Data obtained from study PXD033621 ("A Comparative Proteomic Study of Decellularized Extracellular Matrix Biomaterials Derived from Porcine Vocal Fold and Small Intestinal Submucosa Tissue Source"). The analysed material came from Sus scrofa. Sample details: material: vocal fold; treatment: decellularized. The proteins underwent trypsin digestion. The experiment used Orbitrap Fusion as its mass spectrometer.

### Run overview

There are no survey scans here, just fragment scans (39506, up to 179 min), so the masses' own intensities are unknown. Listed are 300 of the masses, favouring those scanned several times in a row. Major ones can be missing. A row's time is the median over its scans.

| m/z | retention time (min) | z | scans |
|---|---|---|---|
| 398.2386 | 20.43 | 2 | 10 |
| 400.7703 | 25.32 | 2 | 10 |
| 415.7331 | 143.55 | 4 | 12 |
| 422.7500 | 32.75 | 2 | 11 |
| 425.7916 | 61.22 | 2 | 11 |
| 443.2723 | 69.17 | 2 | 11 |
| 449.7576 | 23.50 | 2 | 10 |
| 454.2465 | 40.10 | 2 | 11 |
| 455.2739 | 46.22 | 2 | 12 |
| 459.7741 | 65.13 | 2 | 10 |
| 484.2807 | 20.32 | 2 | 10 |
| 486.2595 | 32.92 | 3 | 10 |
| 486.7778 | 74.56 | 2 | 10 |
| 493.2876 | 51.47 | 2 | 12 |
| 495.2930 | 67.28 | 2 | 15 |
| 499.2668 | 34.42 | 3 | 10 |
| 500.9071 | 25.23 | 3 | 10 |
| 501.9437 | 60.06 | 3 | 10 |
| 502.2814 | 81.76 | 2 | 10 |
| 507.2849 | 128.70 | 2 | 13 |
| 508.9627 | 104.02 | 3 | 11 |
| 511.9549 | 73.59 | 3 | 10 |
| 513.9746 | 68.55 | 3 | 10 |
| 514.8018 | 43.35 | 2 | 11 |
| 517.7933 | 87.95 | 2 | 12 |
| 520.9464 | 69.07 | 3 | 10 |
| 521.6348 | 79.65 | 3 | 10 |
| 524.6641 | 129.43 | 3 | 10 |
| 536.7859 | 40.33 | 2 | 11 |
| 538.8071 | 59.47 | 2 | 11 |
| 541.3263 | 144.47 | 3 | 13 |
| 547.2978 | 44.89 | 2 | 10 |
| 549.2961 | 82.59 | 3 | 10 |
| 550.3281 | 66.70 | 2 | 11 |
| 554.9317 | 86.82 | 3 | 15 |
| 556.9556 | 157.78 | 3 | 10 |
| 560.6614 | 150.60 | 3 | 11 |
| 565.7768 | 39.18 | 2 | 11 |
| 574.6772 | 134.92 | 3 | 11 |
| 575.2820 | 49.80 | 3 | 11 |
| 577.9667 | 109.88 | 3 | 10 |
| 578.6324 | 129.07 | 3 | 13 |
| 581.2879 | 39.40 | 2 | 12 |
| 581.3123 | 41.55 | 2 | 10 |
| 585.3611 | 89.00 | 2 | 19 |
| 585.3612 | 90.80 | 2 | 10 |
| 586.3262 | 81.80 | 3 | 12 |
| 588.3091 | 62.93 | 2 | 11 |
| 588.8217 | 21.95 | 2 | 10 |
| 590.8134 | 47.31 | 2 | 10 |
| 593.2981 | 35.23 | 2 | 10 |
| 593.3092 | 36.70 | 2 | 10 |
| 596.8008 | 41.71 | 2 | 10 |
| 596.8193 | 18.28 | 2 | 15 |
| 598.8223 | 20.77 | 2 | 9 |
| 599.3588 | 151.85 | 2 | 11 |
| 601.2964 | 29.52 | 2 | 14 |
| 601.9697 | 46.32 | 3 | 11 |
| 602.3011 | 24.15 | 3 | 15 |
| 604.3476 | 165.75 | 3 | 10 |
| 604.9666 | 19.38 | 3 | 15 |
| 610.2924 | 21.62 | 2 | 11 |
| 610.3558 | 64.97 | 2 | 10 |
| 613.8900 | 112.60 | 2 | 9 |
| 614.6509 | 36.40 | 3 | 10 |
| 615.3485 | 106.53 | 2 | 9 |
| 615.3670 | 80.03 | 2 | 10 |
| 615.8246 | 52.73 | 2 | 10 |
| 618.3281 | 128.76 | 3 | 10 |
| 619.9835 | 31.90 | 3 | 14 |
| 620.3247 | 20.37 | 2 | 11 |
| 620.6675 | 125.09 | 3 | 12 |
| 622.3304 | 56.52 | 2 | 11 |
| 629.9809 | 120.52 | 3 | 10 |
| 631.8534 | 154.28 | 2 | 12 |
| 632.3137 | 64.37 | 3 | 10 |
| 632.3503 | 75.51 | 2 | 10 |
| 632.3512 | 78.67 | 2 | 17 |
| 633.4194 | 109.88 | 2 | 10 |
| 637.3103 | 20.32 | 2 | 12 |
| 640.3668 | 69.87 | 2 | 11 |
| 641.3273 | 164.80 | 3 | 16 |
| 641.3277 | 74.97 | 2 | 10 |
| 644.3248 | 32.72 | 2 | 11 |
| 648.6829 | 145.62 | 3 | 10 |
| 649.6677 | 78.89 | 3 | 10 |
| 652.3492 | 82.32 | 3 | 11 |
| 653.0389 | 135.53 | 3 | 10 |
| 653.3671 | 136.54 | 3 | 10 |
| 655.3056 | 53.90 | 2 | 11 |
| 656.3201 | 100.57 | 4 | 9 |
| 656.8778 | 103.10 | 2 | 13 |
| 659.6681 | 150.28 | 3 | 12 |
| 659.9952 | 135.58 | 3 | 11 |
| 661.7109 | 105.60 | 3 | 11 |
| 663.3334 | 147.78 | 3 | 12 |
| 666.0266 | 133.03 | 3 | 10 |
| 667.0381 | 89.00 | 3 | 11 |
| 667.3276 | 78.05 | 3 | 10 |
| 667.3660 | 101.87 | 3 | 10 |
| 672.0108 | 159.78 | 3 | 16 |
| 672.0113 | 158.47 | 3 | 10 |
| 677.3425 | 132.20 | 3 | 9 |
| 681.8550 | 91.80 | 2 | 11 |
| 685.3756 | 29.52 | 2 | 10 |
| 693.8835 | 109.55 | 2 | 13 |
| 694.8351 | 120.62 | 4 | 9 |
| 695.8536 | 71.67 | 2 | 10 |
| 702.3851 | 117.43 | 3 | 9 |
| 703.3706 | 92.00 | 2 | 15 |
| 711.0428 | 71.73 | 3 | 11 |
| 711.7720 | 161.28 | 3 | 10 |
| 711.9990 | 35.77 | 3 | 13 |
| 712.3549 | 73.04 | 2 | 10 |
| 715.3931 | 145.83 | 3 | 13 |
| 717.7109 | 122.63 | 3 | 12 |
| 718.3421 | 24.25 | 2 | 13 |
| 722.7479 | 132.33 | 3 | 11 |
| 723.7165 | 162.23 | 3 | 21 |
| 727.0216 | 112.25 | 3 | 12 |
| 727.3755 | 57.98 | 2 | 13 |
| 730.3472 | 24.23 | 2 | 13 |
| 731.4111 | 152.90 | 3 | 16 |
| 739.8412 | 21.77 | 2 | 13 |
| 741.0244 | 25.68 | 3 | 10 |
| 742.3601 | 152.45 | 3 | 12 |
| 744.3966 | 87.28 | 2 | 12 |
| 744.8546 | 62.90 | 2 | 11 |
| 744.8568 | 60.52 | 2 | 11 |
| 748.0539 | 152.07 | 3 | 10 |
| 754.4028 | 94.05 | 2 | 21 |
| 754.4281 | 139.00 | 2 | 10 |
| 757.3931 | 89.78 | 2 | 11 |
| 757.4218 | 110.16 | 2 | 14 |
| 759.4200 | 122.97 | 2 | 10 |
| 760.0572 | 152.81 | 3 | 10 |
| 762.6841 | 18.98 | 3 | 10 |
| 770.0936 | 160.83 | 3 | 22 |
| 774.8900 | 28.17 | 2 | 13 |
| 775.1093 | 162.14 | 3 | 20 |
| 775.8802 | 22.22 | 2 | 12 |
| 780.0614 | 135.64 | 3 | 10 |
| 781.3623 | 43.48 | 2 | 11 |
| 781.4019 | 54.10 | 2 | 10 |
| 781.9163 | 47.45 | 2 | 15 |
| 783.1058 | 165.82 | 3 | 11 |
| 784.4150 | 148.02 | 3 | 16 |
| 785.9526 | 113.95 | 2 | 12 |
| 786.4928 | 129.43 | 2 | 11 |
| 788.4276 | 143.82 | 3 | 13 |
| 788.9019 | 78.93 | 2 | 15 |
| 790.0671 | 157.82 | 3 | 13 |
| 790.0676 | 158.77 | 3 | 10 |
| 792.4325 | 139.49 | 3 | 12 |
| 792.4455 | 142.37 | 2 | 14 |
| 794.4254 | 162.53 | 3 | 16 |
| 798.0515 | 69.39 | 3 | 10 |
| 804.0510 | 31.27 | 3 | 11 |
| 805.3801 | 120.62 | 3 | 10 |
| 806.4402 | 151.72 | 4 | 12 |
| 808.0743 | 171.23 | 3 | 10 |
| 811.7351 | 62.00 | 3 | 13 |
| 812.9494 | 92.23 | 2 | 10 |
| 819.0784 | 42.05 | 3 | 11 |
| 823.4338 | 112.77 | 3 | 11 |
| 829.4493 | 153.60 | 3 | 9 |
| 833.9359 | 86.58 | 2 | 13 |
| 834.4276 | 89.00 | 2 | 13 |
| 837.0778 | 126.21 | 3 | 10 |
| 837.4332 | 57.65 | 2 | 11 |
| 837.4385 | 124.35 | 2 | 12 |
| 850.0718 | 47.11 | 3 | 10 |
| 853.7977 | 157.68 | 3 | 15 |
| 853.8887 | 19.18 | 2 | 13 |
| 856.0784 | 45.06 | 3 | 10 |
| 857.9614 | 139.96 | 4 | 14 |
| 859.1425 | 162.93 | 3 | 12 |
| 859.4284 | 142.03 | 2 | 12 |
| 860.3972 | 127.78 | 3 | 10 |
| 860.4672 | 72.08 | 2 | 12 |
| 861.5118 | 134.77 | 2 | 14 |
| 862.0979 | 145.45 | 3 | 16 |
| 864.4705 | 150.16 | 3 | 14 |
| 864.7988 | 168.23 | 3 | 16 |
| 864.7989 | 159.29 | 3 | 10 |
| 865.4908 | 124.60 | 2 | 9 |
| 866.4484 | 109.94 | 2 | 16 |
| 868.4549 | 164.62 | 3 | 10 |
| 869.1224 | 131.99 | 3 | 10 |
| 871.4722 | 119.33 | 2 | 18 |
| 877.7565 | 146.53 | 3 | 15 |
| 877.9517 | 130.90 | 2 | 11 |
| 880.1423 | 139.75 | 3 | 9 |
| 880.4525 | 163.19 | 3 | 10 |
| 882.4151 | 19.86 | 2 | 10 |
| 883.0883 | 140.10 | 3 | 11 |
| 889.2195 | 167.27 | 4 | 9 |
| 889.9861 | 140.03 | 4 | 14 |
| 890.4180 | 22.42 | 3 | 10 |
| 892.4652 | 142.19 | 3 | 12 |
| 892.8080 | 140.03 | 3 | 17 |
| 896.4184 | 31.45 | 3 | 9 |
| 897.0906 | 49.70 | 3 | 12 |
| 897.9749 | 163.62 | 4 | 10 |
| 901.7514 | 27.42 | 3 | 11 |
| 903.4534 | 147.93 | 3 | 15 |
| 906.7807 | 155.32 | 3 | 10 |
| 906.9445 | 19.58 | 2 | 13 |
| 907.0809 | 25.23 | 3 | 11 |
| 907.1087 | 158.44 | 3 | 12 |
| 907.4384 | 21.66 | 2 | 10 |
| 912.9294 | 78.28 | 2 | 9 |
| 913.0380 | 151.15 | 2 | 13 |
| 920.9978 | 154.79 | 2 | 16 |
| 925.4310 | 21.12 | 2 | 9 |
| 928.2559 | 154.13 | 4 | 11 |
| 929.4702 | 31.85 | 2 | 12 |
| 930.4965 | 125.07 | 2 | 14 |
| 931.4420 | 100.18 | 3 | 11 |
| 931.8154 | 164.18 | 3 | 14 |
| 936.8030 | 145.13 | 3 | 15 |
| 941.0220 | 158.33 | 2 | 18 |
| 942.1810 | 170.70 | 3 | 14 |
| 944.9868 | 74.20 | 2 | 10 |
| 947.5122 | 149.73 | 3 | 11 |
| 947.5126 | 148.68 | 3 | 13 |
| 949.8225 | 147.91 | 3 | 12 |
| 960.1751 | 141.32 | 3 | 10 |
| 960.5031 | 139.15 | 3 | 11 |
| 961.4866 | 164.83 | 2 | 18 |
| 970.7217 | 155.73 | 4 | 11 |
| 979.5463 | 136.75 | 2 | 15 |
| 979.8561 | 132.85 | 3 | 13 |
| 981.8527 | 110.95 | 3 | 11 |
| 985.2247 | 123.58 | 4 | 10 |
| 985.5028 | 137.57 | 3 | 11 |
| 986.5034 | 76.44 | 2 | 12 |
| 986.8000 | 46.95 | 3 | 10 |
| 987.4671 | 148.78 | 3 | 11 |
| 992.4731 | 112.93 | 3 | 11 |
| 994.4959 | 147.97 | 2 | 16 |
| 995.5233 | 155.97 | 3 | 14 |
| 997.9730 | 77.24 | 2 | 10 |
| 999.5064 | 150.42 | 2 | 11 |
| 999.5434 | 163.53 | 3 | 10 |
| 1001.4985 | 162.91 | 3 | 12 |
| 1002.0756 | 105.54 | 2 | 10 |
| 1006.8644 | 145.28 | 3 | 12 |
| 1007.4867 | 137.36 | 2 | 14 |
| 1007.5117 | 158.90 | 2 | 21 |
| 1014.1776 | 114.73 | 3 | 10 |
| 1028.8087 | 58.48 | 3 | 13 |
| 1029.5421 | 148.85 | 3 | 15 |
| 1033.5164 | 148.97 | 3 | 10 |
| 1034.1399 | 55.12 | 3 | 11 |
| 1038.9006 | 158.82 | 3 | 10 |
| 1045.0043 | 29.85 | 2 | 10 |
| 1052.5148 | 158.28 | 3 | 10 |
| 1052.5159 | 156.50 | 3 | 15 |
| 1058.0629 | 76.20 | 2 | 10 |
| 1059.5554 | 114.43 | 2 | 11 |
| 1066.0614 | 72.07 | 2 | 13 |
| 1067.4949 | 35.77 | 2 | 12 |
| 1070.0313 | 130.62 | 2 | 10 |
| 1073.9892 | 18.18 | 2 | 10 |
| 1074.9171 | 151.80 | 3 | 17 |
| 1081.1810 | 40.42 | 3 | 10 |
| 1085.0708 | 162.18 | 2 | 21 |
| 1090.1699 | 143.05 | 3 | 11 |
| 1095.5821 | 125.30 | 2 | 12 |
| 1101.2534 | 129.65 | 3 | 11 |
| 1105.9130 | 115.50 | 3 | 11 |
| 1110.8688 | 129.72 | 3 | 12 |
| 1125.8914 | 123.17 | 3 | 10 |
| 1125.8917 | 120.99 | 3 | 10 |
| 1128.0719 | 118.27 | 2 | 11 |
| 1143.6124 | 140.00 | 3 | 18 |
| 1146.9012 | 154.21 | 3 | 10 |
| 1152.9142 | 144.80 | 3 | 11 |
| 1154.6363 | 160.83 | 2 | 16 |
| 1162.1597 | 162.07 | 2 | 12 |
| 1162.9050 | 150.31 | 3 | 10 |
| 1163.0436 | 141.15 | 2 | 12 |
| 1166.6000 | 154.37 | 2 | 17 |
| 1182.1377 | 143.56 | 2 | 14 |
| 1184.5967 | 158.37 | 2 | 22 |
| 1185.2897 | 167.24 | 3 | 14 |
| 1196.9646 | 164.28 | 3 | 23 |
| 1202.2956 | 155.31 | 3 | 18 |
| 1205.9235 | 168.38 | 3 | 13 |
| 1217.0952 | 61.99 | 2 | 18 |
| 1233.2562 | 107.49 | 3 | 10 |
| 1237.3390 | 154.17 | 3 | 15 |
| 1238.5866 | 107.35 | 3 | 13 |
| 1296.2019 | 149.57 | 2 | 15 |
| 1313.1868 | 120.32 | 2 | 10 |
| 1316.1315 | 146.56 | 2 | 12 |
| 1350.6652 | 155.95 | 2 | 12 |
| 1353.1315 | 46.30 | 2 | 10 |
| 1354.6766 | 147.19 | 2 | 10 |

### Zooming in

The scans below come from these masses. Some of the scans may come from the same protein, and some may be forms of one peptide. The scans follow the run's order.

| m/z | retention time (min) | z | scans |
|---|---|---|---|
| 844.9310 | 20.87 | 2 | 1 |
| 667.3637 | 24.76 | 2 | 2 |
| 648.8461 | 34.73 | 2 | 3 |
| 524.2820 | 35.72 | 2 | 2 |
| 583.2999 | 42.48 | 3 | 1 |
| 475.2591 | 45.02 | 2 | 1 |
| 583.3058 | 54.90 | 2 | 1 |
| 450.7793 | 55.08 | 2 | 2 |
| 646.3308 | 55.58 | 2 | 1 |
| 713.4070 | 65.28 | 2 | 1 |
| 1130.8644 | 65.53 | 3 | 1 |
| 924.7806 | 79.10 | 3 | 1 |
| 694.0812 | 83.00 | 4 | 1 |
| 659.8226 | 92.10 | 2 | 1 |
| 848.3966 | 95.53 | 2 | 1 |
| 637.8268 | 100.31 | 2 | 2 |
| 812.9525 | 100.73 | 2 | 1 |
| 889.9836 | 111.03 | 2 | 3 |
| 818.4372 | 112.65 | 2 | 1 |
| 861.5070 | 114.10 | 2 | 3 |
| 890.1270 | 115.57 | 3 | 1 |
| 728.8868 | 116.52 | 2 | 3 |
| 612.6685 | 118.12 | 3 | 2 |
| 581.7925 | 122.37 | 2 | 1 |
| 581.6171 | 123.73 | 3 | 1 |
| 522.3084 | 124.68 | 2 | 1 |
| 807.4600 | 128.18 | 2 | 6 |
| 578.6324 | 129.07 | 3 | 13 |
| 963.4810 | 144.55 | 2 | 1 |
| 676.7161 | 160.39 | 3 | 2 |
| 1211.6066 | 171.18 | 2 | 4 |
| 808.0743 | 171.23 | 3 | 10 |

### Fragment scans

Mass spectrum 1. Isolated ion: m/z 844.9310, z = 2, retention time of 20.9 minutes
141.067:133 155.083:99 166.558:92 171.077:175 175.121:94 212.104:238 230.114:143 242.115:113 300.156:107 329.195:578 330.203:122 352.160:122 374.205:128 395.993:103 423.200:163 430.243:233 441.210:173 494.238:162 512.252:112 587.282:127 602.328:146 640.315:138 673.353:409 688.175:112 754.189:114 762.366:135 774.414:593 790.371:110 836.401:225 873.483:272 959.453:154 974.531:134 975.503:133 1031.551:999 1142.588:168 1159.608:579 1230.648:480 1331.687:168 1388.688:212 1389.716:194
Annotated peaks:
y11: 1031.551
y8: 774.414
y12: 1159.608
y3: 329.195
y13: 1230.648
y9: 873.483
b3-H2O: 212.104
y4: 430.243
b6-H2O: 441.210
y14: 1331.687
y12-NH3: 1142.588
y6: 602.328
b3: 230.114
y10: 974.531
b2-H2O: 141.067
b7-H2O: 512.252
int(PG): 155.083
y1: 175.121
Best candidate: ASAAGTAQGTVTATATPGR
Posterior probability: 99%
Protein: Myozenin 3 (A0A8D1JR96)

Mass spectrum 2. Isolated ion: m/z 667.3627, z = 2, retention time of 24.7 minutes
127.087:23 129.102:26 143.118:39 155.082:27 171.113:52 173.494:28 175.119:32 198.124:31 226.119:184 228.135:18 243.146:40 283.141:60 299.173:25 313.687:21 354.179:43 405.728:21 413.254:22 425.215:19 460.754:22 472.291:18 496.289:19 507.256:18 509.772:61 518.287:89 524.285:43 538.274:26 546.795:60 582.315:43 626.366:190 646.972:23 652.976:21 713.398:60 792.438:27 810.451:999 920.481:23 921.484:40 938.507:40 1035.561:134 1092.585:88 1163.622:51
Annotated peaks:
y8: 810.451
y6: 626.366
int(PQ): 226.119
y10: 1035.561
y10^2+: 518.287
y11: 1092.585
y10-NH3^2+: 509.772
y11^2+: 546.795
int(GPQ): 283.141
y7: 713.398
b2: 171.113
y12: 1163.622
y12^2+: 582.315
int(AGPQ): 354.179
b6: 524.285
y9-NH3: 921.484
y9: 938.507
a2: 143.118
y1: 175.119
int(PQ-CO): 198.124
y8-H2O: 792.438
int(GP): 155.082
b4: 299.173
int(GP-CO): 127.087
y9-H2O^2+: 460.754
y8^2+: 405.728
a6: 496.289
b6-NH3: 507.256
y4: 472.291
Best candidate: VAAGPQPSPGPSLR
Posterior probability: 99%
Protein: Prostaglandin F2 receptor negative regulator (A0A8D1GPE4)

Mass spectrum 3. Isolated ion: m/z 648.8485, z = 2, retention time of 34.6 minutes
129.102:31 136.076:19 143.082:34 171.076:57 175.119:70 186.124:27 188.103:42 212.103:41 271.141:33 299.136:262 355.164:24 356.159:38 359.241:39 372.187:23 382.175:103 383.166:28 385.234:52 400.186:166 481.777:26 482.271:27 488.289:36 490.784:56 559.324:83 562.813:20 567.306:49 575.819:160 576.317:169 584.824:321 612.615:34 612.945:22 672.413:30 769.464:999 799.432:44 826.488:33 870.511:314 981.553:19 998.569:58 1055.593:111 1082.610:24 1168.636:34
Annotated peaks:
y7: 769.464
y11^2+: 584.824
y8: 870.511
b4: 299.136
y11-NH3^2+: 576.317
int(P[+15.9949]GQT): 400.186
y11-H2O^2+: 575.819
y10: 1055.593
y5: 559.324
y1: 175.119
y9: 998.569
int(P[+15.9949]G): 171.076
y9-H2O^2+: 490.784
y7^2+: 385.234
y3: 359.241
y4: 488.289
y11: 1168.636
int(P[+15.9949]G-CO): 143.082
a4: 271.141
y6: 672.413
y9-NH3: 981.553
Best candidate: GAP[+15.9949]GQTPIAEAIR
Posterior probability: 90%
Protein: Collagen alpha-6(IV) chain isoform 3 (A0A480QW40)

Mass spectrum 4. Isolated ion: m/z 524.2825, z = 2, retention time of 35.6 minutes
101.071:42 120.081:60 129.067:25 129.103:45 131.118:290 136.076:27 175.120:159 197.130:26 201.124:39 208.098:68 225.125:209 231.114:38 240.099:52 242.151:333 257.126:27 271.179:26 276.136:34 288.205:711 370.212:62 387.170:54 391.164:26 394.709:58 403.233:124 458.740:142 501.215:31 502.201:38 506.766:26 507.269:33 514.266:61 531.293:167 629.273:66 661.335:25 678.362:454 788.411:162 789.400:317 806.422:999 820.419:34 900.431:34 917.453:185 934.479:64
Annotated peaks:
y6: 806.422
y2: 288.205
y5: 678.362
b2: 242.151
y6-NH3: 789.400
b2-NH3: 225.125
y7-NH3: 917.453
y4: 531.293
y6-H2O: 788.411
y1: 175.120
y7-H2O^2+: 458.740
y3: 403.233
y7: 934.479
b3: 370.212
y4-NH3: 514.266
imm. F: 120.081
y6-H2O^2+: 394.709
imm. Q: 101.071
int(QF): 276.136
int(QQ): 257.126
y2-NH3: 271.179
int(FQD): 391.164
y5-NH3: 661.335
Best candidate: LQQFQDLR
Posterior probability: 99%
Protein: Family with sequence similarity 180 member B (A0A4X1VQC6)

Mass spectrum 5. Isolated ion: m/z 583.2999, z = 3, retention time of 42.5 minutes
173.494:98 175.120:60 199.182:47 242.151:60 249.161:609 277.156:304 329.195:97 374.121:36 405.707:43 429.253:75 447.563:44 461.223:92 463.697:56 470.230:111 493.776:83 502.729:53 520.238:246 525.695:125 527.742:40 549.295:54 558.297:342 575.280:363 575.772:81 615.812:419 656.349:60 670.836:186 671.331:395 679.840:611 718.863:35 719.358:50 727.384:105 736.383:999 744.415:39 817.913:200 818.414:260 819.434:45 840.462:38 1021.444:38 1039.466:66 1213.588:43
Annotated peaks:
y13^2+: 736.383
y12^2+: 679.840
a2: 249.161
y11^2+: 615.812
y12-NH3^2+: 671.331
y10^2+: 558.297
b2: 277.156
y14^2+ 13C: 818.414
y14^2+: 817.913
y12-H2O^2+: 670.836
y7-NH3: 727.384
y3: 329.195
y9^2+: 493.776
y8^2+: 429.253
y6-NH3: 656.349
int(IQ): 242.151
y1: 175.120
y10-H2O^2+: 549.295
y11-NH3: 1213.588
y7: 744.415
int(DEE): 374.121
Best candidate: LYIQDEELASTRPGR
Posterior probability: 90%
Protein: Family with sequence similarity 180 member B (A0A4X1VQC6)

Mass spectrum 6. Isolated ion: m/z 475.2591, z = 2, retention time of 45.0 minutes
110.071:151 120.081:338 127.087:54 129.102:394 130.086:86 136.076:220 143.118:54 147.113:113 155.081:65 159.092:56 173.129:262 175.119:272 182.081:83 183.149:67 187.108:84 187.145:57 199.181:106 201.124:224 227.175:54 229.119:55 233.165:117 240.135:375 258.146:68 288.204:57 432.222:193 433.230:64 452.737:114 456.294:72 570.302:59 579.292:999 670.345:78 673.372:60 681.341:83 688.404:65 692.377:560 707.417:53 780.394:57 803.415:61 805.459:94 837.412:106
Annotated peaks:
y4: 579.292
y5: 692.377
b3-H2O: 240.135
imm. F: 120.081
y1: 175.119
int(SL-CO): 173.129
int(SL): 201.124
y3: 432.222
int(LL-CO): 199.181
y6: 805.459
b3: 258.146
int(LL): 227.175
Best candidate: GSLLFQER
Posterior probability: 99%
Protein: Myozenin 3 (A0A8D1JR96)

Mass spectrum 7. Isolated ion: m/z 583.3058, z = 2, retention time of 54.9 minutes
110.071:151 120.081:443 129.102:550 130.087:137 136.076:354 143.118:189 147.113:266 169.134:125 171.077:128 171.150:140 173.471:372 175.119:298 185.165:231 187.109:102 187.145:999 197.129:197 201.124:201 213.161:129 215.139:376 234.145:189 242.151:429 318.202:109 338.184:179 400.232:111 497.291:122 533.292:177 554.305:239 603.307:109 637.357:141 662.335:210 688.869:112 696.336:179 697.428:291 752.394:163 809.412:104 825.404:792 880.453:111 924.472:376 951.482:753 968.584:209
Annotated peaks:
y7: 825.404
y1-H2O: 129.102
b3: 242.151
y8: 924.472
imm. Y: 136.076
y1: 147.113
y6: 662.335
y2: 234.145
y5: 533.292
y1-NH3: 130.087
Best candidate: GALVYELADSK
Posterior probability: 99%
Protein: N-acetylated-alpha-linked acidic dipeptidase 2 (NAALAD2, A0A8D1G8N6)

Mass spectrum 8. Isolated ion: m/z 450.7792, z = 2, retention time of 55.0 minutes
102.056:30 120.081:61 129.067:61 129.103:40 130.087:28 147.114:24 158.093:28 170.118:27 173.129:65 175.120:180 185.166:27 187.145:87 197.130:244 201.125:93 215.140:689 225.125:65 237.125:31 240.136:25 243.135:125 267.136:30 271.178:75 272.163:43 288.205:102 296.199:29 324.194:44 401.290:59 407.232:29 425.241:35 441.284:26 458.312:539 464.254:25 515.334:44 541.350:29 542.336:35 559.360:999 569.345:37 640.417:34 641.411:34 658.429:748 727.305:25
Annotated peaks:
y5: 559.360
y6: 658.429
a2: 215.140
y4: 458.312
y1: 175.120
b2: 243.135
y2: 288.205
int(VT): 201.125
y2-NH3: 271.178
int(VT-CO): 173.129
b2-H2O: 225.125
y3: 401.290
b3-H2O: 324.194
int(TGL): 272.163
b4-H2O: 425.241
y5-NH3: 542.336
y6-H2O: 640.417
a1: 102.056
y5-H2O: 541.350
y1-NH3: 158.093
y4-NH3: 441.284
Best candidate: EIVTGLLR
Posterior probability: 99%
Protein: Ig-like domain-containing protein (CEACAM1, A0A8D0QQD0)

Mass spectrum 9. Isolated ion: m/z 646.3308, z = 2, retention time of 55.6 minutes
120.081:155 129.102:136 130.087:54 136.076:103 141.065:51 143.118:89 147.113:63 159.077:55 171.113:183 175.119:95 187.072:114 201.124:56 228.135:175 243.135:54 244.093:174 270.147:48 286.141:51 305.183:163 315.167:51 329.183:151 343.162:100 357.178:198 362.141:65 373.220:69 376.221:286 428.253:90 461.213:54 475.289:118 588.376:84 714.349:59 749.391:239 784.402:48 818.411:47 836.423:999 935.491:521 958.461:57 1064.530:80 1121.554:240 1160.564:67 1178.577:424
Annotated peaks:
y8: 836.423
y9: 935.491
y12: 1178.577
y4: 376.221
y11: 1121.554
y7: 749.391
b4: 357.178
b2: 171.113
b3: 228.135
int(GGE): 244.093
y3: 305.183
a4: 329.183
y1-H2O: 129.102
y5: 475.289
int(GE): 187.072
int(GGEV): 343.162
a2: 143.118
y6: 588.376
y10: 1064.530
y12-H2O: 1160.564
int(SC[+58.0055]L): 362.141
y1: 147.113
int(GT): 159.077
y1-NH3: 130.087
int(GEV): 286.141
int(GT-H2O): 141.065
y8-H2O: 818.411
Best candidate: LGGEVSC[+58.0055]LVAGTK
Posterior probability: 99%
Protein: Electron transfer flavoprotein subunit alpha (A0A480V4D8)

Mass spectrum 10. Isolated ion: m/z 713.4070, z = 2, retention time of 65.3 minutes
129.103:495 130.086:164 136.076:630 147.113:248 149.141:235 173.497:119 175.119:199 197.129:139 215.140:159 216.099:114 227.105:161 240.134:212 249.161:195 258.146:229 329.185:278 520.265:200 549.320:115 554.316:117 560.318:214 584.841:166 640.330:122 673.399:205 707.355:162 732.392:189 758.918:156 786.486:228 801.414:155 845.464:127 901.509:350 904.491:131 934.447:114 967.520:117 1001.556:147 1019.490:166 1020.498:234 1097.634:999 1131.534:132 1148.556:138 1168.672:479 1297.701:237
Annotated peaks:
y10: 1097.634
y11: 1168.672
y8: 901.509
b3: 329.185
y12: 1297.701
b2: 258.146
y7: 786.486
y5: 560.318
b2-H2O: 240.134
y6: 673.399
y1: 175.119
y11^2+: 584.841
int(PV): 197.129
b6: 640.330
y10^2+: 549.320
int(SQ): 216.099
Best candidate: KEAPVDLLSQIGR
Posterior probability: 99%
Protein: Transmembrane protein 109 (TMEM109, A0A8D1B3A9)

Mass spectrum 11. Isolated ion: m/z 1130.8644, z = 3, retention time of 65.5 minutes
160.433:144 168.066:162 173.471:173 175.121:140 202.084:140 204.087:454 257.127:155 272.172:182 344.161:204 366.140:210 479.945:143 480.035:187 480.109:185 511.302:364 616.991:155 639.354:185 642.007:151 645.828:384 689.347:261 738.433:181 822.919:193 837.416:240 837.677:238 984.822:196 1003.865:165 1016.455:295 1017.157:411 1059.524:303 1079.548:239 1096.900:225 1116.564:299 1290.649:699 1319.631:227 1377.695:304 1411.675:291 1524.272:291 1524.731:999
Annotated peaks:
b30^2+: 1524.731
y13: 1290.649
y13^2+: 645.828
y5: 511.302
y14: 1377.695
y14^2+: 689.347
y10: 1079.548
b4: 344.161
y6: 639.354
y2: 272.172
y7: 738.433
b3: 257.127
y1: 175.121
Best candidate: AANSPEGQNYSSELHVSLESPGGPEDVQPAAPR
Posterior probability: 90%
Protein: Myozenin 3 (A0A8D1JR96)

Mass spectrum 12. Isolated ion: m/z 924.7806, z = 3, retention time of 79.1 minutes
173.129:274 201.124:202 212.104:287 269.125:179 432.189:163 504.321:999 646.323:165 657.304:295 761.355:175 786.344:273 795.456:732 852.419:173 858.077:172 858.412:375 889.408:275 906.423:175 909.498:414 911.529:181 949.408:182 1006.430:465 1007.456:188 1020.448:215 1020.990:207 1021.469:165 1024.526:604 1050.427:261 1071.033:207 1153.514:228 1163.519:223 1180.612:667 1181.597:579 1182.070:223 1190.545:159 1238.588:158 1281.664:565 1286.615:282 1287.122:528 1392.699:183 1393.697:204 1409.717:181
Annotated peaks:
y4: 504.321
y7: 795.456
y11: 1180.612
y9: 1024.526
y12: 1281.664
y23^2+ 13C: 1287.122
y8: 909.498
y23^3+ 13C: 858.412
int(PN): 212.104
y23^2+: 1286.615
a2: 173.129
y19^2+: 1071.033
y13-NH3 13C: 1393.697
b2: 201.124
y13-NH3: 1392.699
y13: 1409.717
int(PNG): 269.125
y23^3+: 858.077
int(PNGYTL): 646.323
int(PNGY): 432.189
Best candidate: VTPNGYTLDQC[+58.0055]IQTGVDNPGHPFIK
Posterior probability: 90%
Protein: Creatine kinase S-type, mitochondrial (CKMT2, A0A8D0TDG9)

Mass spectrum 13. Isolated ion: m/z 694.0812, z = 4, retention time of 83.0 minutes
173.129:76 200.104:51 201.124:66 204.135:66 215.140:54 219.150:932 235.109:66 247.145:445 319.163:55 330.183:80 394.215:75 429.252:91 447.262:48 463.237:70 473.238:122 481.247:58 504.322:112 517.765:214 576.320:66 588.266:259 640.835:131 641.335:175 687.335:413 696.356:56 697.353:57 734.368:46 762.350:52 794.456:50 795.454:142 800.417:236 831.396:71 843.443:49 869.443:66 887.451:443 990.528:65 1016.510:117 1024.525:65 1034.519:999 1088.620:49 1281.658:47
Compared with scan 12, this peptide measures about 0.98 Da heavier. Shared peaks include that scan's b2, y4, y7, y9 and y12.
Annotated peaks:
y12^2+: 641.335
y7: 795.454
y4: 504.322
a2: 173.129
y11^3+: 394.215
b2: 201.124
y3^2+: 204.135
y9: 1024.525
y13-H2O^2+: 696.356
y12: 1281.658
Best candidate: VTPN[+0.9840]GYTLDQC[+58.0055]IQTGVDNPGHPFIK
Posterior probability: 75%
Protein: Creatine kinase S-type, mitochondrial (CKMT2, A0A8D0TDG9), if the peptide is right

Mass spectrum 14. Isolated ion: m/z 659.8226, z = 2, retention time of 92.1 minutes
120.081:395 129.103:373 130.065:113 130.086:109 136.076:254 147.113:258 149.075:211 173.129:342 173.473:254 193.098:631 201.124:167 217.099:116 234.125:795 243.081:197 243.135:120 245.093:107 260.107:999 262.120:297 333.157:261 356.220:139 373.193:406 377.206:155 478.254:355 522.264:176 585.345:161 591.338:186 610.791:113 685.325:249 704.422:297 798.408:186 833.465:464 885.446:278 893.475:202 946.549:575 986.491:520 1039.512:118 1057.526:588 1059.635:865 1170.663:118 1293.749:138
Annotated peaks:
a2: 234.125
y9: 1057.526
y8: 986.491
imm. F: 120.081
y1-H2O: 129.103
b2: 262.120
y7: 885.446
b3: 333.157
y1: 147.113
imm. Y: 136.076
y5: 685.325
y6: 798.408
y4: 522.264
y9-H2O: 1039.512
y1-NH3: 130.086
b2-NH3: 245.093
Best candidate: NFATSLYS[+27.9949]M[+15.9949]IK
Posterior probability: 90%
Protein: Annexin (ANXA5, A0A8D0QF74)

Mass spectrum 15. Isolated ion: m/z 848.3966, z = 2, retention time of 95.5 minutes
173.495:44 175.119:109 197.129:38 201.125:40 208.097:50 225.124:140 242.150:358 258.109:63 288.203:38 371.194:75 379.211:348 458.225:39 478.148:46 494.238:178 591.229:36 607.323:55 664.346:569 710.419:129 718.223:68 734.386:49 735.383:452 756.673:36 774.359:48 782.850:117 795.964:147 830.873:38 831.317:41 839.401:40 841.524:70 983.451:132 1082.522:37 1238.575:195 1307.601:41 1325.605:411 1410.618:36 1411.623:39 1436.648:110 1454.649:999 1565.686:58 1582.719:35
Annotated peaks:
y12: 1454.649
y6-NH3: 735.383
y11: 1325.605
b2: 242.150
y10: 1238.575
b2-NH3: 225.124
y13-H2O^2+: 782.850
y12-H2O: 1436.648
y1: 175.119
b3: 371.194
int(QE): 258.109
y13-NH3: 1565.686
y11-H2O: 1307.601
parent-H2O^2+: 839.401
b4: 458.225
y13: 1582.719
Best candidate: LQESSC[+58.0055]THLLGFM[+15.9949]R
Posterior probability: 90%
Protein: RAD50-interacting protein 1 (A0A8D1RRT8)

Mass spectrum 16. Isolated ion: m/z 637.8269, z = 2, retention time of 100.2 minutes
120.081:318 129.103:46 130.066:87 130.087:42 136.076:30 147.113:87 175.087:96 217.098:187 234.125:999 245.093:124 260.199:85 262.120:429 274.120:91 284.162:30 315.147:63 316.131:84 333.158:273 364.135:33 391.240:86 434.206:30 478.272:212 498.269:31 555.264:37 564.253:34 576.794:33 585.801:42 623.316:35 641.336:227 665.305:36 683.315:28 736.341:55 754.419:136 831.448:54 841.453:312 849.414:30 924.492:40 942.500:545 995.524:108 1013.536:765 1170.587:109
Against scan 14, this peptide measures about 43.99 Da lighter. Recurring here: scan 14's b2, b3 and y1. Moved by the same mass: scan 14's y4 to 478.272, y5 to 641.336, y6 to 754.419, y7 to 841.453, y8 to 942.500.
Annotated peaks:
a2: 234.125
y9: 1013.536
y8: 942.500
b2: 262.120
imm. F: 120.081
y7: 841.453
b3: 333.158
y5: 641.336
y4: 478.272
y6: 754.419
b2-NH3: 245.093
y9-H2O: 995.524
y1: 147.113
y3: 391.240
y2: 260.199
b3-NH3: 316.131
b3-H2O: 315.147
y1-H2O: 129.103
y1-NH3: 130.087
y8-H2O: 924.492
y9-H2O^2+: 498.269
imm. Y: 136.076
b4: 434.206
Best candidate: NFATSLYSMIK
Posterior probability: 99%
Protein: Annexin (ANXA5, A0A8D0QF74)

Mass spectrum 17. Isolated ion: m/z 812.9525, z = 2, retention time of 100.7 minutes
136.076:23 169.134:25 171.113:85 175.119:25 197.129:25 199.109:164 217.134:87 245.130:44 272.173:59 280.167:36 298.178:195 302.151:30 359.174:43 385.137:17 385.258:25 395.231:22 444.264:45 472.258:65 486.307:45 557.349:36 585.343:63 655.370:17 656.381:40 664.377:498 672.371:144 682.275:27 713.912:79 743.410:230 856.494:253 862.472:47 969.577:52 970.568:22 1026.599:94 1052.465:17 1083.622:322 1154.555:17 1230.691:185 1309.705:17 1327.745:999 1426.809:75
Annotated peaks:
y13: 1327.745
y13^2+: 664.377
y11: 1083.622
y8: 856.494
y7: 743.410
b3: 298.178
y12: 1230.691
b2: 199.109
y6: 672.371
y10: 1026.599
int(PF-CO): 217.134
a2: 171.113
y14^2+: 713.912
y14: 1426.809
int(PFGGL): 472.258
int(PFGGLL): 585.343
y2: 272.173
y9: 969.577
y4: 486.307
int(PF): 245.130
int(PFGG): 359.174
b3-H2O: 280.167
int(PFG): 302.151
int(PV): 197.129
y1: 175.119
int(PV-CO): 169.134
y3: 385.258
b4: 395.231
y13-H2O^2+: 655.370
Best candidate: TPVPFGGLLAGETLPR
Posterior probability: 99%
Protein: Myozenin 3 (A0A8D1JR96)

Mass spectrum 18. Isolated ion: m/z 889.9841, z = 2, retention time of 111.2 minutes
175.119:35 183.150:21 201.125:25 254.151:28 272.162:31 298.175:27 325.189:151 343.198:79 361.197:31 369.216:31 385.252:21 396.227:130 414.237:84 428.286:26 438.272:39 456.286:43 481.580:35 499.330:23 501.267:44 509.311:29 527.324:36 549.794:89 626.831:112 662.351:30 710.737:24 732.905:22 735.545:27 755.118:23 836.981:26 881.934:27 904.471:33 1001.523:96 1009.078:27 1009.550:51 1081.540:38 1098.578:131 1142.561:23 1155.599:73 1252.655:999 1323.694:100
Annotated peaks:
y11: 1252.655
b4-H2O: 325.189
y9: 1098.578
y11^2+: 626.831
y12: 1323.694
y8: 1001.523
y9^2+: 549.794
b4: 343.198
y10: 1155.599
y8^2+: 501.267
b5: 456.286
b5-H2O: 438.272
y9-NH3: 1081.540
b6: 527.324
y1: 175.119
y7: 904.471
y2: 361.197
int(SLAP): 369.216
int(AIS): 272.162
y12^2+: 662.351
b6-H2O: 509.311
int(AIS-H2O): 254.151
a5: 428.286
int(IS): 201.125
a6: 499.330
Best candidate: AAISLAPGPPPFGLEWR
Posterior probability: 99%
Protein: Tapasin (A0A8D0SI13)

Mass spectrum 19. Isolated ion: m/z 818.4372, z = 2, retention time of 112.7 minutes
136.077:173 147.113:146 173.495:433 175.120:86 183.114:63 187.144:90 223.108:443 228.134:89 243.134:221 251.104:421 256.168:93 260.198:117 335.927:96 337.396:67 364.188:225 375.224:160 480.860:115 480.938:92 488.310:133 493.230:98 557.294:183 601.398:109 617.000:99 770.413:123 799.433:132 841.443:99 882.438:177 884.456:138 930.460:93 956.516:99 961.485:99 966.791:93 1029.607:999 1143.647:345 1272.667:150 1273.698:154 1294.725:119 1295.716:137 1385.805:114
Annotated peaks:
y9: 1029.607
a2: 223.108
b2: 251.104
y10: 1143.647
b3: 364.188
int(LE): 243.134
imm. Y: 136.077
y3: 375.224
y1: 147.113
y4: 488.310
y2: 260.198
y5: 601.398
b4: 493.230
Best candidate: SYLENPSLMLLDLK
Posterior probability: 99%
Protein: Dihydrolipoamide acetyltransferase component of pyruvate dehydrogenase complex (DBT, A0A5G2QFH7)

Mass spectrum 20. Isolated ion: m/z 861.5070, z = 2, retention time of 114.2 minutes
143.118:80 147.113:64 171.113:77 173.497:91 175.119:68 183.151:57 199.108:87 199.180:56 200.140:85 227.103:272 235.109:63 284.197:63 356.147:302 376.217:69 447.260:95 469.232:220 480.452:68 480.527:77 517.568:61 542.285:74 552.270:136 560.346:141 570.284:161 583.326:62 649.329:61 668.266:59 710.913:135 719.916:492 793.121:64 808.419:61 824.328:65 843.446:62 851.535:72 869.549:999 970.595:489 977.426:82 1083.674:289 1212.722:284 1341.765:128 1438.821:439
Annotated peaks:
y8: 869.549
y13^2+: 719.916
y9: 970.595
y13: 1438.821
int(PEE): 356.147
y10: 1083.674
y11: 1212.722
int(PE): 227.103
int(LPEE): 469.232
y5: 560.346
y13-H2O^2+: 710.913
y12: 1341.765
y4: 447.260
int(TP): 199.108
a2: 143.118
b2: 171.113
y8-H2O: 851.535
y3: 376.217
y1: 147.113
b3: 284.197
Best candidate: GLLPEELTPLVLATQK
Posterior probability: 99%
Protein: Electron transfer flavoprotein subunit alpha (A0A480V4D8)

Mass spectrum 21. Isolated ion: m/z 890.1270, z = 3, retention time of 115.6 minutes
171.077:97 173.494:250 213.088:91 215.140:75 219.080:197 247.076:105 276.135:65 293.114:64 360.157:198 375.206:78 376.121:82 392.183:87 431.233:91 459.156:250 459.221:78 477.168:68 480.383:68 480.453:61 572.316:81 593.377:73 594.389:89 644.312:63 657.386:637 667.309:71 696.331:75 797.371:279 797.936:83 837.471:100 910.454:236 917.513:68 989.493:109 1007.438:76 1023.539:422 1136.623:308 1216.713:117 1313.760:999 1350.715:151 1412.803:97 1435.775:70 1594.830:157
Annotated peaks:
y12: 1313.760
y12^2+: 657.386
b4-H2O: 459.156
a2: 219.080
y11: 1216.713
b2: 247.076
int(VYE): 392.183
b3: 376.121
int(GFAV): 375.206
int(TI): 215.140
y5: 593.377
b4: 477.168
int(GFA): 276.135
int(YE): 293.114
Best candidate: DMETIGFAVYEVPPELVGQPVHLK
Posterior probability: 90%
Protein: Calpain-1 catalytic subunit (CAPN1, P35750)

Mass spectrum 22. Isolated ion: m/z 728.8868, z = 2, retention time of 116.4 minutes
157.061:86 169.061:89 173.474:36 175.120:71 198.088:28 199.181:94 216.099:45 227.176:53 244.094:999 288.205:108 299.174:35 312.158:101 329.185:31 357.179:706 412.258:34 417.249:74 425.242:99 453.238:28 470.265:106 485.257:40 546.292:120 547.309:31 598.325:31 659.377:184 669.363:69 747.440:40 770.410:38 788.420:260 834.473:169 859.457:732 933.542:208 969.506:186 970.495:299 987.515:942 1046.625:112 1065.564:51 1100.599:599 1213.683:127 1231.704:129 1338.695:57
Annotated peaks: -
Best candidate: unknown
Seems to contain ions of: LIGQIVSSITASLR, 2+, precursor 729.44. Ions: y1 175.120, b2 227.176, y2 288.205, b4 412.258, y7 747.440, y8 834.473, y9 933.542, y10 1046.625, y12 1231.704

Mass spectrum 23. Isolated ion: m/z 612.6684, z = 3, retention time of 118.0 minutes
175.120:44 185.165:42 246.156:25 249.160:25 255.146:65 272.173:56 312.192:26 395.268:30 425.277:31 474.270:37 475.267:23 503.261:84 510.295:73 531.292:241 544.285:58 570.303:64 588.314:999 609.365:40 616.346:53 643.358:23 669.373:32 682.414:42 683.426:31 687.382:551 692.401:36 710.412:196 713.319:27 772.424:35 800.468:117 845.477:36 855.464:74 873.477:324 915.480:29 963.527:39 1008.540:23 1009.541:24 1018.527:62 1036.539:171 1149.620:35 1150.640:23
Annotated peaks:
y6: 588.314
y7: 687.382
b8: 873.477
y5: 531.292
b7: 710.412
b9: 1036.539
y8: 800.468
b8-H2O: 855.464
int(PLIAD): 510.295
y2-NH3: 255.146
y6-H2O: 570.303
b9-H2O: 1018.527
y2: 272.173
y1: 175.120
a7: 682.414
int(PLIADV): 609.365
y9: 963.527
y4: 474.270
a8: 845.477
b7-H2O: 692.401
b10: 1149.620
y7-H2O: 669.373
b4: 425.277
int(PLIA): 395.268
b3: 312.192
a9 13C: 1009.541
a9: 1008.540
Best candidate: TPLIADVYYIVGGTTPR
Posterior probability: 99%
Protein: N-acylethanolamine-hydrolyzing acid amidase (NAAA, A0A5G2R6W7)

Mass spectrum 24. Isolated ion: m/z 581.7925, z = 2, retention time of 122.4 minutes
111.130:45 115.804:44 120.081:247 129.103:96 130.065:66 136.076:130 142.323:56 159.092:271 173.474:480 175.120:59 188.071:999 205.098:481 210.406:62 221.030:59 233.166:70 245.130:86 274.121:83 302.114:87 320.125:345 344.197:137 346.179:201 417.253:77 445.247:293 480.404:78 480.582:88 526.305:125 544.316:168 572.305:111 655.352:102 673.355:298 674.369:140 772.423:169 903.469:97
Annotated peaks:
y1: 205.098
y2: 320.125
b6: 673.355
b4: 445.247
imm. W: 159.092
imm. F: 120.081
b3: 346.179
b7: 772.423
b5: 544.316
int(PFV): 344.197
b5-H2O: 526.305
b6-H2O: 655.352
y2-H2O: 302.114
int(PF): 245.130
a4: 417.253
Best candidate: TPFVVEVADW
Posterior probability: 99%
Protein: Peptidyl-prolyl cis-trans isomerase (A0A8D0RNV9)

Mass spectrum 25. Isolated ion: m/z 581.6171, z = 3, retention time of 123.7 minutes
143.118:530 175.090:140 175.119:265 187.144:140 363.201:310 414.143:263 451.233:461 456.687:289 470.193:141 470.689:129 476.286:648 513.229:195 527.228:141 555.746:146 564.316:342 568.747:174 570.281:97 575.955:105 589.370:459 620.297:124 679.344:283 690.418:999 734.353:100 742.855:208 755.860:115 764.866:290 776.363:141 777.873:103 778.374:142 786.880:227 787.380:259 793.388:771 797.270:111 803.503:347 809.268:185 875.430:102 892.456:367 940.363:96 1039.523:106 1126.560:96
Annotated peaks:
y6: 690.418
y4: 476.286
a2: 143.118
y5: 589.370
y7: 803.503
y3: 363.201
y1: 175.119
y14^2+ 13C: 787.380
y14^2+: 786.880
b8-H2O: 809.268
y14-H2O^2+ 13C: 778.374
y14-H2O^2+: 777.873
b9: 940.363
Best candidate: GLGTDEESILTLLTSR and a calcium ion in place of two protons (+37.947 Da), position not fixed by the fragments
Posterior probability: 40%
Protein: Annexin (ANXA5, A0A8D0QF74), if the peptide is right

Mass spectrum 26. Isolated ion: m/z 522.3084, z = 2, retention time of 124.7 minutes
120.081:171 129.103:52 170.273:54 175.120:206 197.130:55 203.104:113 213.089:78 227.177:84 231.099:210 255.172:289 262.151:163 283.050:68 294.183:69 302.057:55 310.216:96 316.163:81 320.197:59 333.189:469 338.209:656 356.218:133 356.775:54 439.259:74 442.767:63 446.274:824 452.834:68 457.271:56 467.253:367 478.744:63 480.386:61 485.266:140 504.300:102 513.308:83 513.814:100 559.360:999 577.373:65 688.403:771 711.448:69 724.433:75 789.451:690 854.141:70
Annotated peaks:
y5: 559.360
y4: 446.274
y6: 688.403
y7: 789.451
b3-H2O: 338.209
y3: 333.189
b4-H2O: 467.253
b2: 255.172
int(TE): 231.099
y1: 175.120
y2: 262.151
b4: 485.266
b3: 356.218
int(TE-CO): 203.104
parent-H2O^2+ 13C: 513.814
a2: 227.177
parent-H2O^2+: 513.308
y3-NH3: 316.163
int(TE-H2O): 213.089
y8-H2O^2+: 442.767
a4: 457.271
Best candidate: [+27.9949]-ILTEIIASR
Posterior probability: 90%
Protein: Annexin (ANXA5, A0A8D0QF74)

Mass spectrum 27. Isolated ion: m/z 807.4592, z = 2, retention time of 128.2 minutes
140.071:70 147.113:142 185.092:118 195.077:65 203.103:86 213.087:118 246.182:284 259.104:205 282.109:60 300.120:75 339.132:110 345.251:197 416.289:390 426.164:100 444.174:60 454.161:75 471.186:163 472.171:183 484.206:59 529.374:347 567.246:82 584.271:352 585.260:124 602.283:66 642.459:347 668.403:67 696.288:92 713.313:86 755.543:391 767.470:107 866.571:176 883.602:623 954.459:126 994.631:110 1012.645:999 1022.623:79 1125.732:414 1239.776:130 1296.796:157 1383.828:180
Annotated peaks:
y9: 1012.645
y8: 883.602
y10: 1125.732
y7: 755.543
y4: 416.289
b6-H2O: 584.271
y6: 642.459
y5: 529.374
y2: 246.182
int(SGN): 259.104
y3: 345.251
b5-NH3: 472.171
y13: 1383.828
y8-NH3: 866.571
b5-H2O: 471.186
y12: 1296.796
y1: 147.113
y11: 1239.776
b9-H2O: 954.459
b6-NH3: 585.260
b2-H2O: 213.087
y9-H2O: 994.631
a2: 203.103
b7-H2O: 713.313
b3-H2O: 300.120
b6: 602.283
Best candidate: ETSGNLEQLLLAVVK
Posterior probability: 99%
Protein: Annexin (ANXA5, A0A8D0QF74)

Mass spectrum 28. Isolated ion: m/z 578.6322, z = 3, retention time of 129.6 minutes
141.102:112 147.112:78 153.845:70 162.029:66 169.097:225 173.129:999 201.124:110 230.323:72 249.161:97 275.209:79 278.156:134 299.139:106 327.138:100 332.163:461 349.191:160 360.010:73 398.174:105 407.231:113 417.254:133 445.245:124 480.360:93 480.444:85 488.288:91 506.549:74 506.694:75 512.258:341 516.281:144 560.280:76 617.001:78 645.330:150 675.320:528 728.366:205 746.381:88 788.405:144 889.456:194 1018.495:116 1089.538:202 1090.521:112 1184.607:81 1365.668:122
Annotated peaks:
a2: 173.129
y5: 675.320
y3-NH3: 332.163
y4: 512.258
int(PA): 169.097
y9: 1089.538
y7: 889.456
y3: 349.191
int(PAYLAE): 645.330
int(PAYLA): 516.281
y6: 788.405
y2: 278.156
int(IPAY): 445.245
y11: 1365.668
y8: 1018.495
int(PA-CO): 141.102
b2: 201.124
int(YY-CO): 299.139
int(YYA): 398.174
int(YY): 327.138
y10-H2O: 1184.607
y1: 147.112
Best candidate: SIPAYLAETLYYAMK
Posterior probability: 99%
Protein: Annexin (ANXA5, A0A8D0QF74)

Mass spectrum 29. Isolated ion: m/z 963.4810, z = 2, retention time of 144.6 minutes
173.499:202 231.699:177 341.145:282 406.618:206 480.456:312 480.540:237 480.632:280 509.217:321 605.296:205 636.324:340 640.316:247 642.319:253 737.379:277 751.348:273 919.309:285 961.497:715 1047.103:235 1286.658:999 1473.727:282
Annotated peaks:
y11: 1286.658
y8: 961.497
y5: 636.324
b4: 341.145
y6: 751.348
b6: 640.316
Best candidate: GPADIWPLDPLN[+0.9840]GAWFR
Posterior probability: 90%
Protein: N-acylethanolamine-hydrolyzing acid amidase (NAAA, A0A5G2R6W7)

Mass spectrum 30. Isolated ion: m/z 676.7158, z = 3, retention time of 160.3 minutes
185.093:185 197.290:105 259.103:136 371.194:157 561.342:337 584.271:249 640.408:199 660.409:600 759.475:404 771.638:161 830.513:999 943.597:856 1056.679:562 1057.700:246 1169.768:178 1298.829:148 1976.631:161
Annotated peaks:
y7: 830.513
y8: 943.597
y5: 660.409
y9: 1056.679
y6: 759.475
y4: 561.342
b6-H2O: 584.271
y11-H2O^2+: 640.408
y10: 1169.768
int(LEQ): 371.194
int(SGN): 259.103
Best candidate: ETSGNLEQLLLAVVK[+58.0055]SIR
Posterior probability: 35%
Protein: Annexin (ANXA5, A0A8D0QF74), if the peptide is right

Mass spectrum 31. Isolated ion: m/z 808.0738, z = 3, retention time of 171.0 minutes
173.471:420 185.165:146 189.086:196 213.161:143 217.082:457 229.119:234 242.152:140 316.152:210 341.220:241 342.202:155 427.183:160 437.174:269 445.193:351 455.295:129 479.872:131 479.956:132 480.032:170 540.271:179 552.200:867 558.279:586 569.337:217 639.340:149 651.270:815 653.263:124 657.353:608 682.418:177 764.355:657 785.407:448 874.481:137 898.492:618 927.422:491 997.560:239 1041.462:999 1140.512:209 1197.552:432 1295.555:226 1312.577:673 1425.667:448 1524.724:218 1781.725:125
Annotated peaks:
y8: 1041.462
y4: 552.200
y5: 651.270
y11: 1312.577
y6: 764.355
b8: 898.492
b6: 657.353
b5: 558.279
y7: 927.422
b2: 217.082
b7: 785.407
y12: 1425.667
y10: 1197.552
b4: 445.193
y3: 437.174
int(LVQ): 341.220
b9: 997.560
int(EV): 229.119
y11-NH3: 1295.555
y13: 1524.724
b3: 316.152
a2: 189.086
b5-H2O: 540.271
b4-H2O: 427.183
int(VEL): 342.202
b6-H2O: 639.340
int(LV-CO): 185.165
int(LV): 213.161
int(QI): 242.152
Best candidate: SEVELVQIVIDGVNYLVDC[+58.0055]EK
Posterior probability: 99%
Protein: Creatine kinase S-type, mitochondrial (CKMT2, A0A8D0TDG9)

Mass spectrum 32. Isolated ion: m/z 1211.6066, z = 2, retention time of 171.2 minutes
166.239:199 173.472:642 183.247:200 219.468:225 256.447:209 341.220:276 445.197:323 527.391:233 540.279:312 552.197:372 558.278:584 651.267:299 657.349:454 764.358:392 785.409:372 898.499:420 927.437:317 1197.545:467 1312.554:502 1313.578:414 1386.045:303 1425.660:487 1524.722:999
Same neutral mass as scan 31, at another charge and at about the same time. Recurring here: scan 31's b8, y4, y5, y6, y10, y11, y12 and y13.
Annotated peaks:
y13: 1524.722
b5: 558.278
y11: 1312.554
y12: 1425.660
y10: 1197.545
b6: 657.349
b8: 898.499
y6: 764.358
y4: 552.197
b7: 785.409
b4: 445.197
y5: 651.267
int(LVQ): 341.220
Best candidate: SEVELVQIVIDGVNYLVDC[+58.0055]EK
Posterior probability: 99%
Protein: Creatine kinase S-type, mitochondrial (CKMT2, A0A8D0TDG9)

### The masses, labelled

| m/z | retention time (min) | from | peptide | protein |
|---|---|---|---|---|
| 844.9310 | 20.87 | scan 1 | ASAAGTAQGTVTATATPGR | Myozenin 3 (A0A8D1JR96) |
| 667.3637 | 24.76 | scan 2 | VAAGPQPSPGPSLR | Prostaglandin F2 receptor negative regulator (A0A8D1GPE4) |
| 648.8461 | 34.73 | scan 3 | GAP[+15.9949]GQTPIAEAIR | Collagen alpha-6(IV) chain isoform 3 (A0A480QW40) |
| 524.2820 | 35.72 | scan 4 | LQQFQDLR | Family with sequence similarity 180 member B (A0A4X1VQC6) |
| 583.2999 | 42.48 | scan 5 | LYIQDEELASTRPGR | Family with sequence similarity 180 member B (A0A4X1VQC6) |
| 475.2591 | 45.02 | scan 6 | GSLLFQER | Myozenin 3 (A0A8D1JR96) |
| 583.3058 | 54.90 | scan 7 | GALVYELADSK | NAALAD2 |
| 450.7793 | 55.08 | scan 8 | EIVTGLLR | CEACAM1 |
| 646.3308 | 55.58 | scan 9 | LGGEVSC[+58.0055]LVAGTK | Electron transfer flavoprotein subunit alpha (A0A480V4D8) |
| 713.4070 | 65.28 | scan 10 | KEAPVDLLSQIGR | TMEM109 |
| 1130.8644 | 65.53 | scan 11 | AANSPEGQNYSSELHVSLESPGGPEDVQPAAPR | Myozenin 3 (A0A8D1JR96) |
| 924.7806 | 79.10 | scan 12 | VTPNGYTLDQC[+58.0055]IQTGVDNPGHPFIK | CKMT2 |
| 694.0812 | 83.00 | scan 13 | VTPN[+0.9840]GYTLDQC[+58.0055]IQTGVDNPGHPFIK (uncertain) | CKMT2, if the peptide is right |
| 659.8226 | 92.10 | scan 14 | NFATSLYS[+27.9949]M[+15.9949]IK | ANXA5 |
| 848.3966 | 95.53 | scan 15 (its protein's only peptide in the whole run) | LQESSC[+58.0055]THLLGFM[+15.9949]R | RAD50-interacting protein 1 (A0A8D1RRT8) (rests on one peptide) |
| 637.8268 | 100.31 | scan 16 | NFATSLYSMIK | ANXA5 |
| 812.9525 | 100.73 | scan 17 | TPVPFGGLLAGETLPR | Myozenin 3 (A0A8D1JR96) |
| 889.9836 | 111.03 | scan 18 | AAISLAPGPPPFGLEWR | Tapasin (A0A8D0SI13) |
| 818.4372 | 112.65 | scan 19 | SYLENPSLMLLDLK | DBT |
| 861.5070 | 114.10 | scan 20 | GLLPEELTPLVLATQK | Electron transfer flavoprotein subunit alpha (A0A480V4D8) |
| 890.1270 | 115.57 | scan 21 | DMETIGFAVYEVPPELVGQPVHLK | CAPN1 |
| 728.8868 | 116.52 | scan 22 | no label | - |
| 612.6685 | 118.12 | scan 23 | TPLIADVYYIVGGTTPR | NAAA |
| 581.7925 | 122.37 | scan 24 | TPFVVEVADW | Peptidyl-prolyl cis-trans isomerase (A0A8D0RNV9) |
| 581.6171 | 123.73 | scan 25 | GLGTDEESILTLLTSR with a calcium ion in place of two protons (+37.947 Da) (unlocalised) (only a guess) | ANXA5, if the peptide is right |
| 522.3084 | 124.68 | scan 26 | [+27.9949]-ILTEIIASR | ANXA5 |
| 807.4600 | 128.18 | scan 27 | ETSGNLEQLLLAVVK | ANXA5 |
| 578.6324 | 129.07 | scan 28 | SIPAYLAETLYYAMK | ANXA5 |
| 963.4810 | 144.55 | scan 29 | GPADIWPLDPLN[+0.9840]GAWFR | NAAA |
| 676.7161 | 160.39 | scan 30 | ETSGNLEQLLLAVVK[+58.0055]SIR (only a guess) | ANXA5, if the peptide is right |
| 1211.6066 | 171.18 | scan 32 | SEVELVQIVIDGVNYLVDC[+58.0055]EK | CKMT2 |
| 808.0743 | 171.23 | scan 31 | SEVELVQIVIDGVNYLVDC[+58.0055]EK | CKMT2 |

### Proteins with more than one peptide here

- Scans 1, 6, 11 and 17: 4 peptides of Myozenin 3 (A0A8D1JR96). These scans cover residues 65-72, 89-140 and 208-223 of its 262 residues.
- Scans 4 and 5: 2 peptides of Family with sequence similarity 180 member B (A0A4X1VQC6). These scans cover residues 84-98 and 119-126 of its 199 residues.
- Scans 9 and 20: 2 peptides of Electron transfer flavoprotein subunit alpha (A0A480V4D8). These scans cover residues 47-59 and 86-101 of its 333 residues.
- Scans 12, 31 and 32: 2 peptides of Creatine kinase S-type, mitochondrial (CKMT2, A0A8D0TDG9). These scans cover residues 156-180 and 455-475 of its 493 residues. Scan 13 may belong here too.
- Scans 14, 16, 26, 27 and 28: 4 peptides of Annexin (ANXA5, A0A8D0QF74). These scans cover residues 109-117, 228-242, 246-260 and 291-301 of its 321 residues. Scans 25 and 30 may belong here too.
- Scans 23 and 29: 2 peptides of N-acylethanolamine-hydrolyzing acid amidase (NAAA, A0A5G2R6W7). These scans cover residues 263-279 and 290-306 of its 380 residues.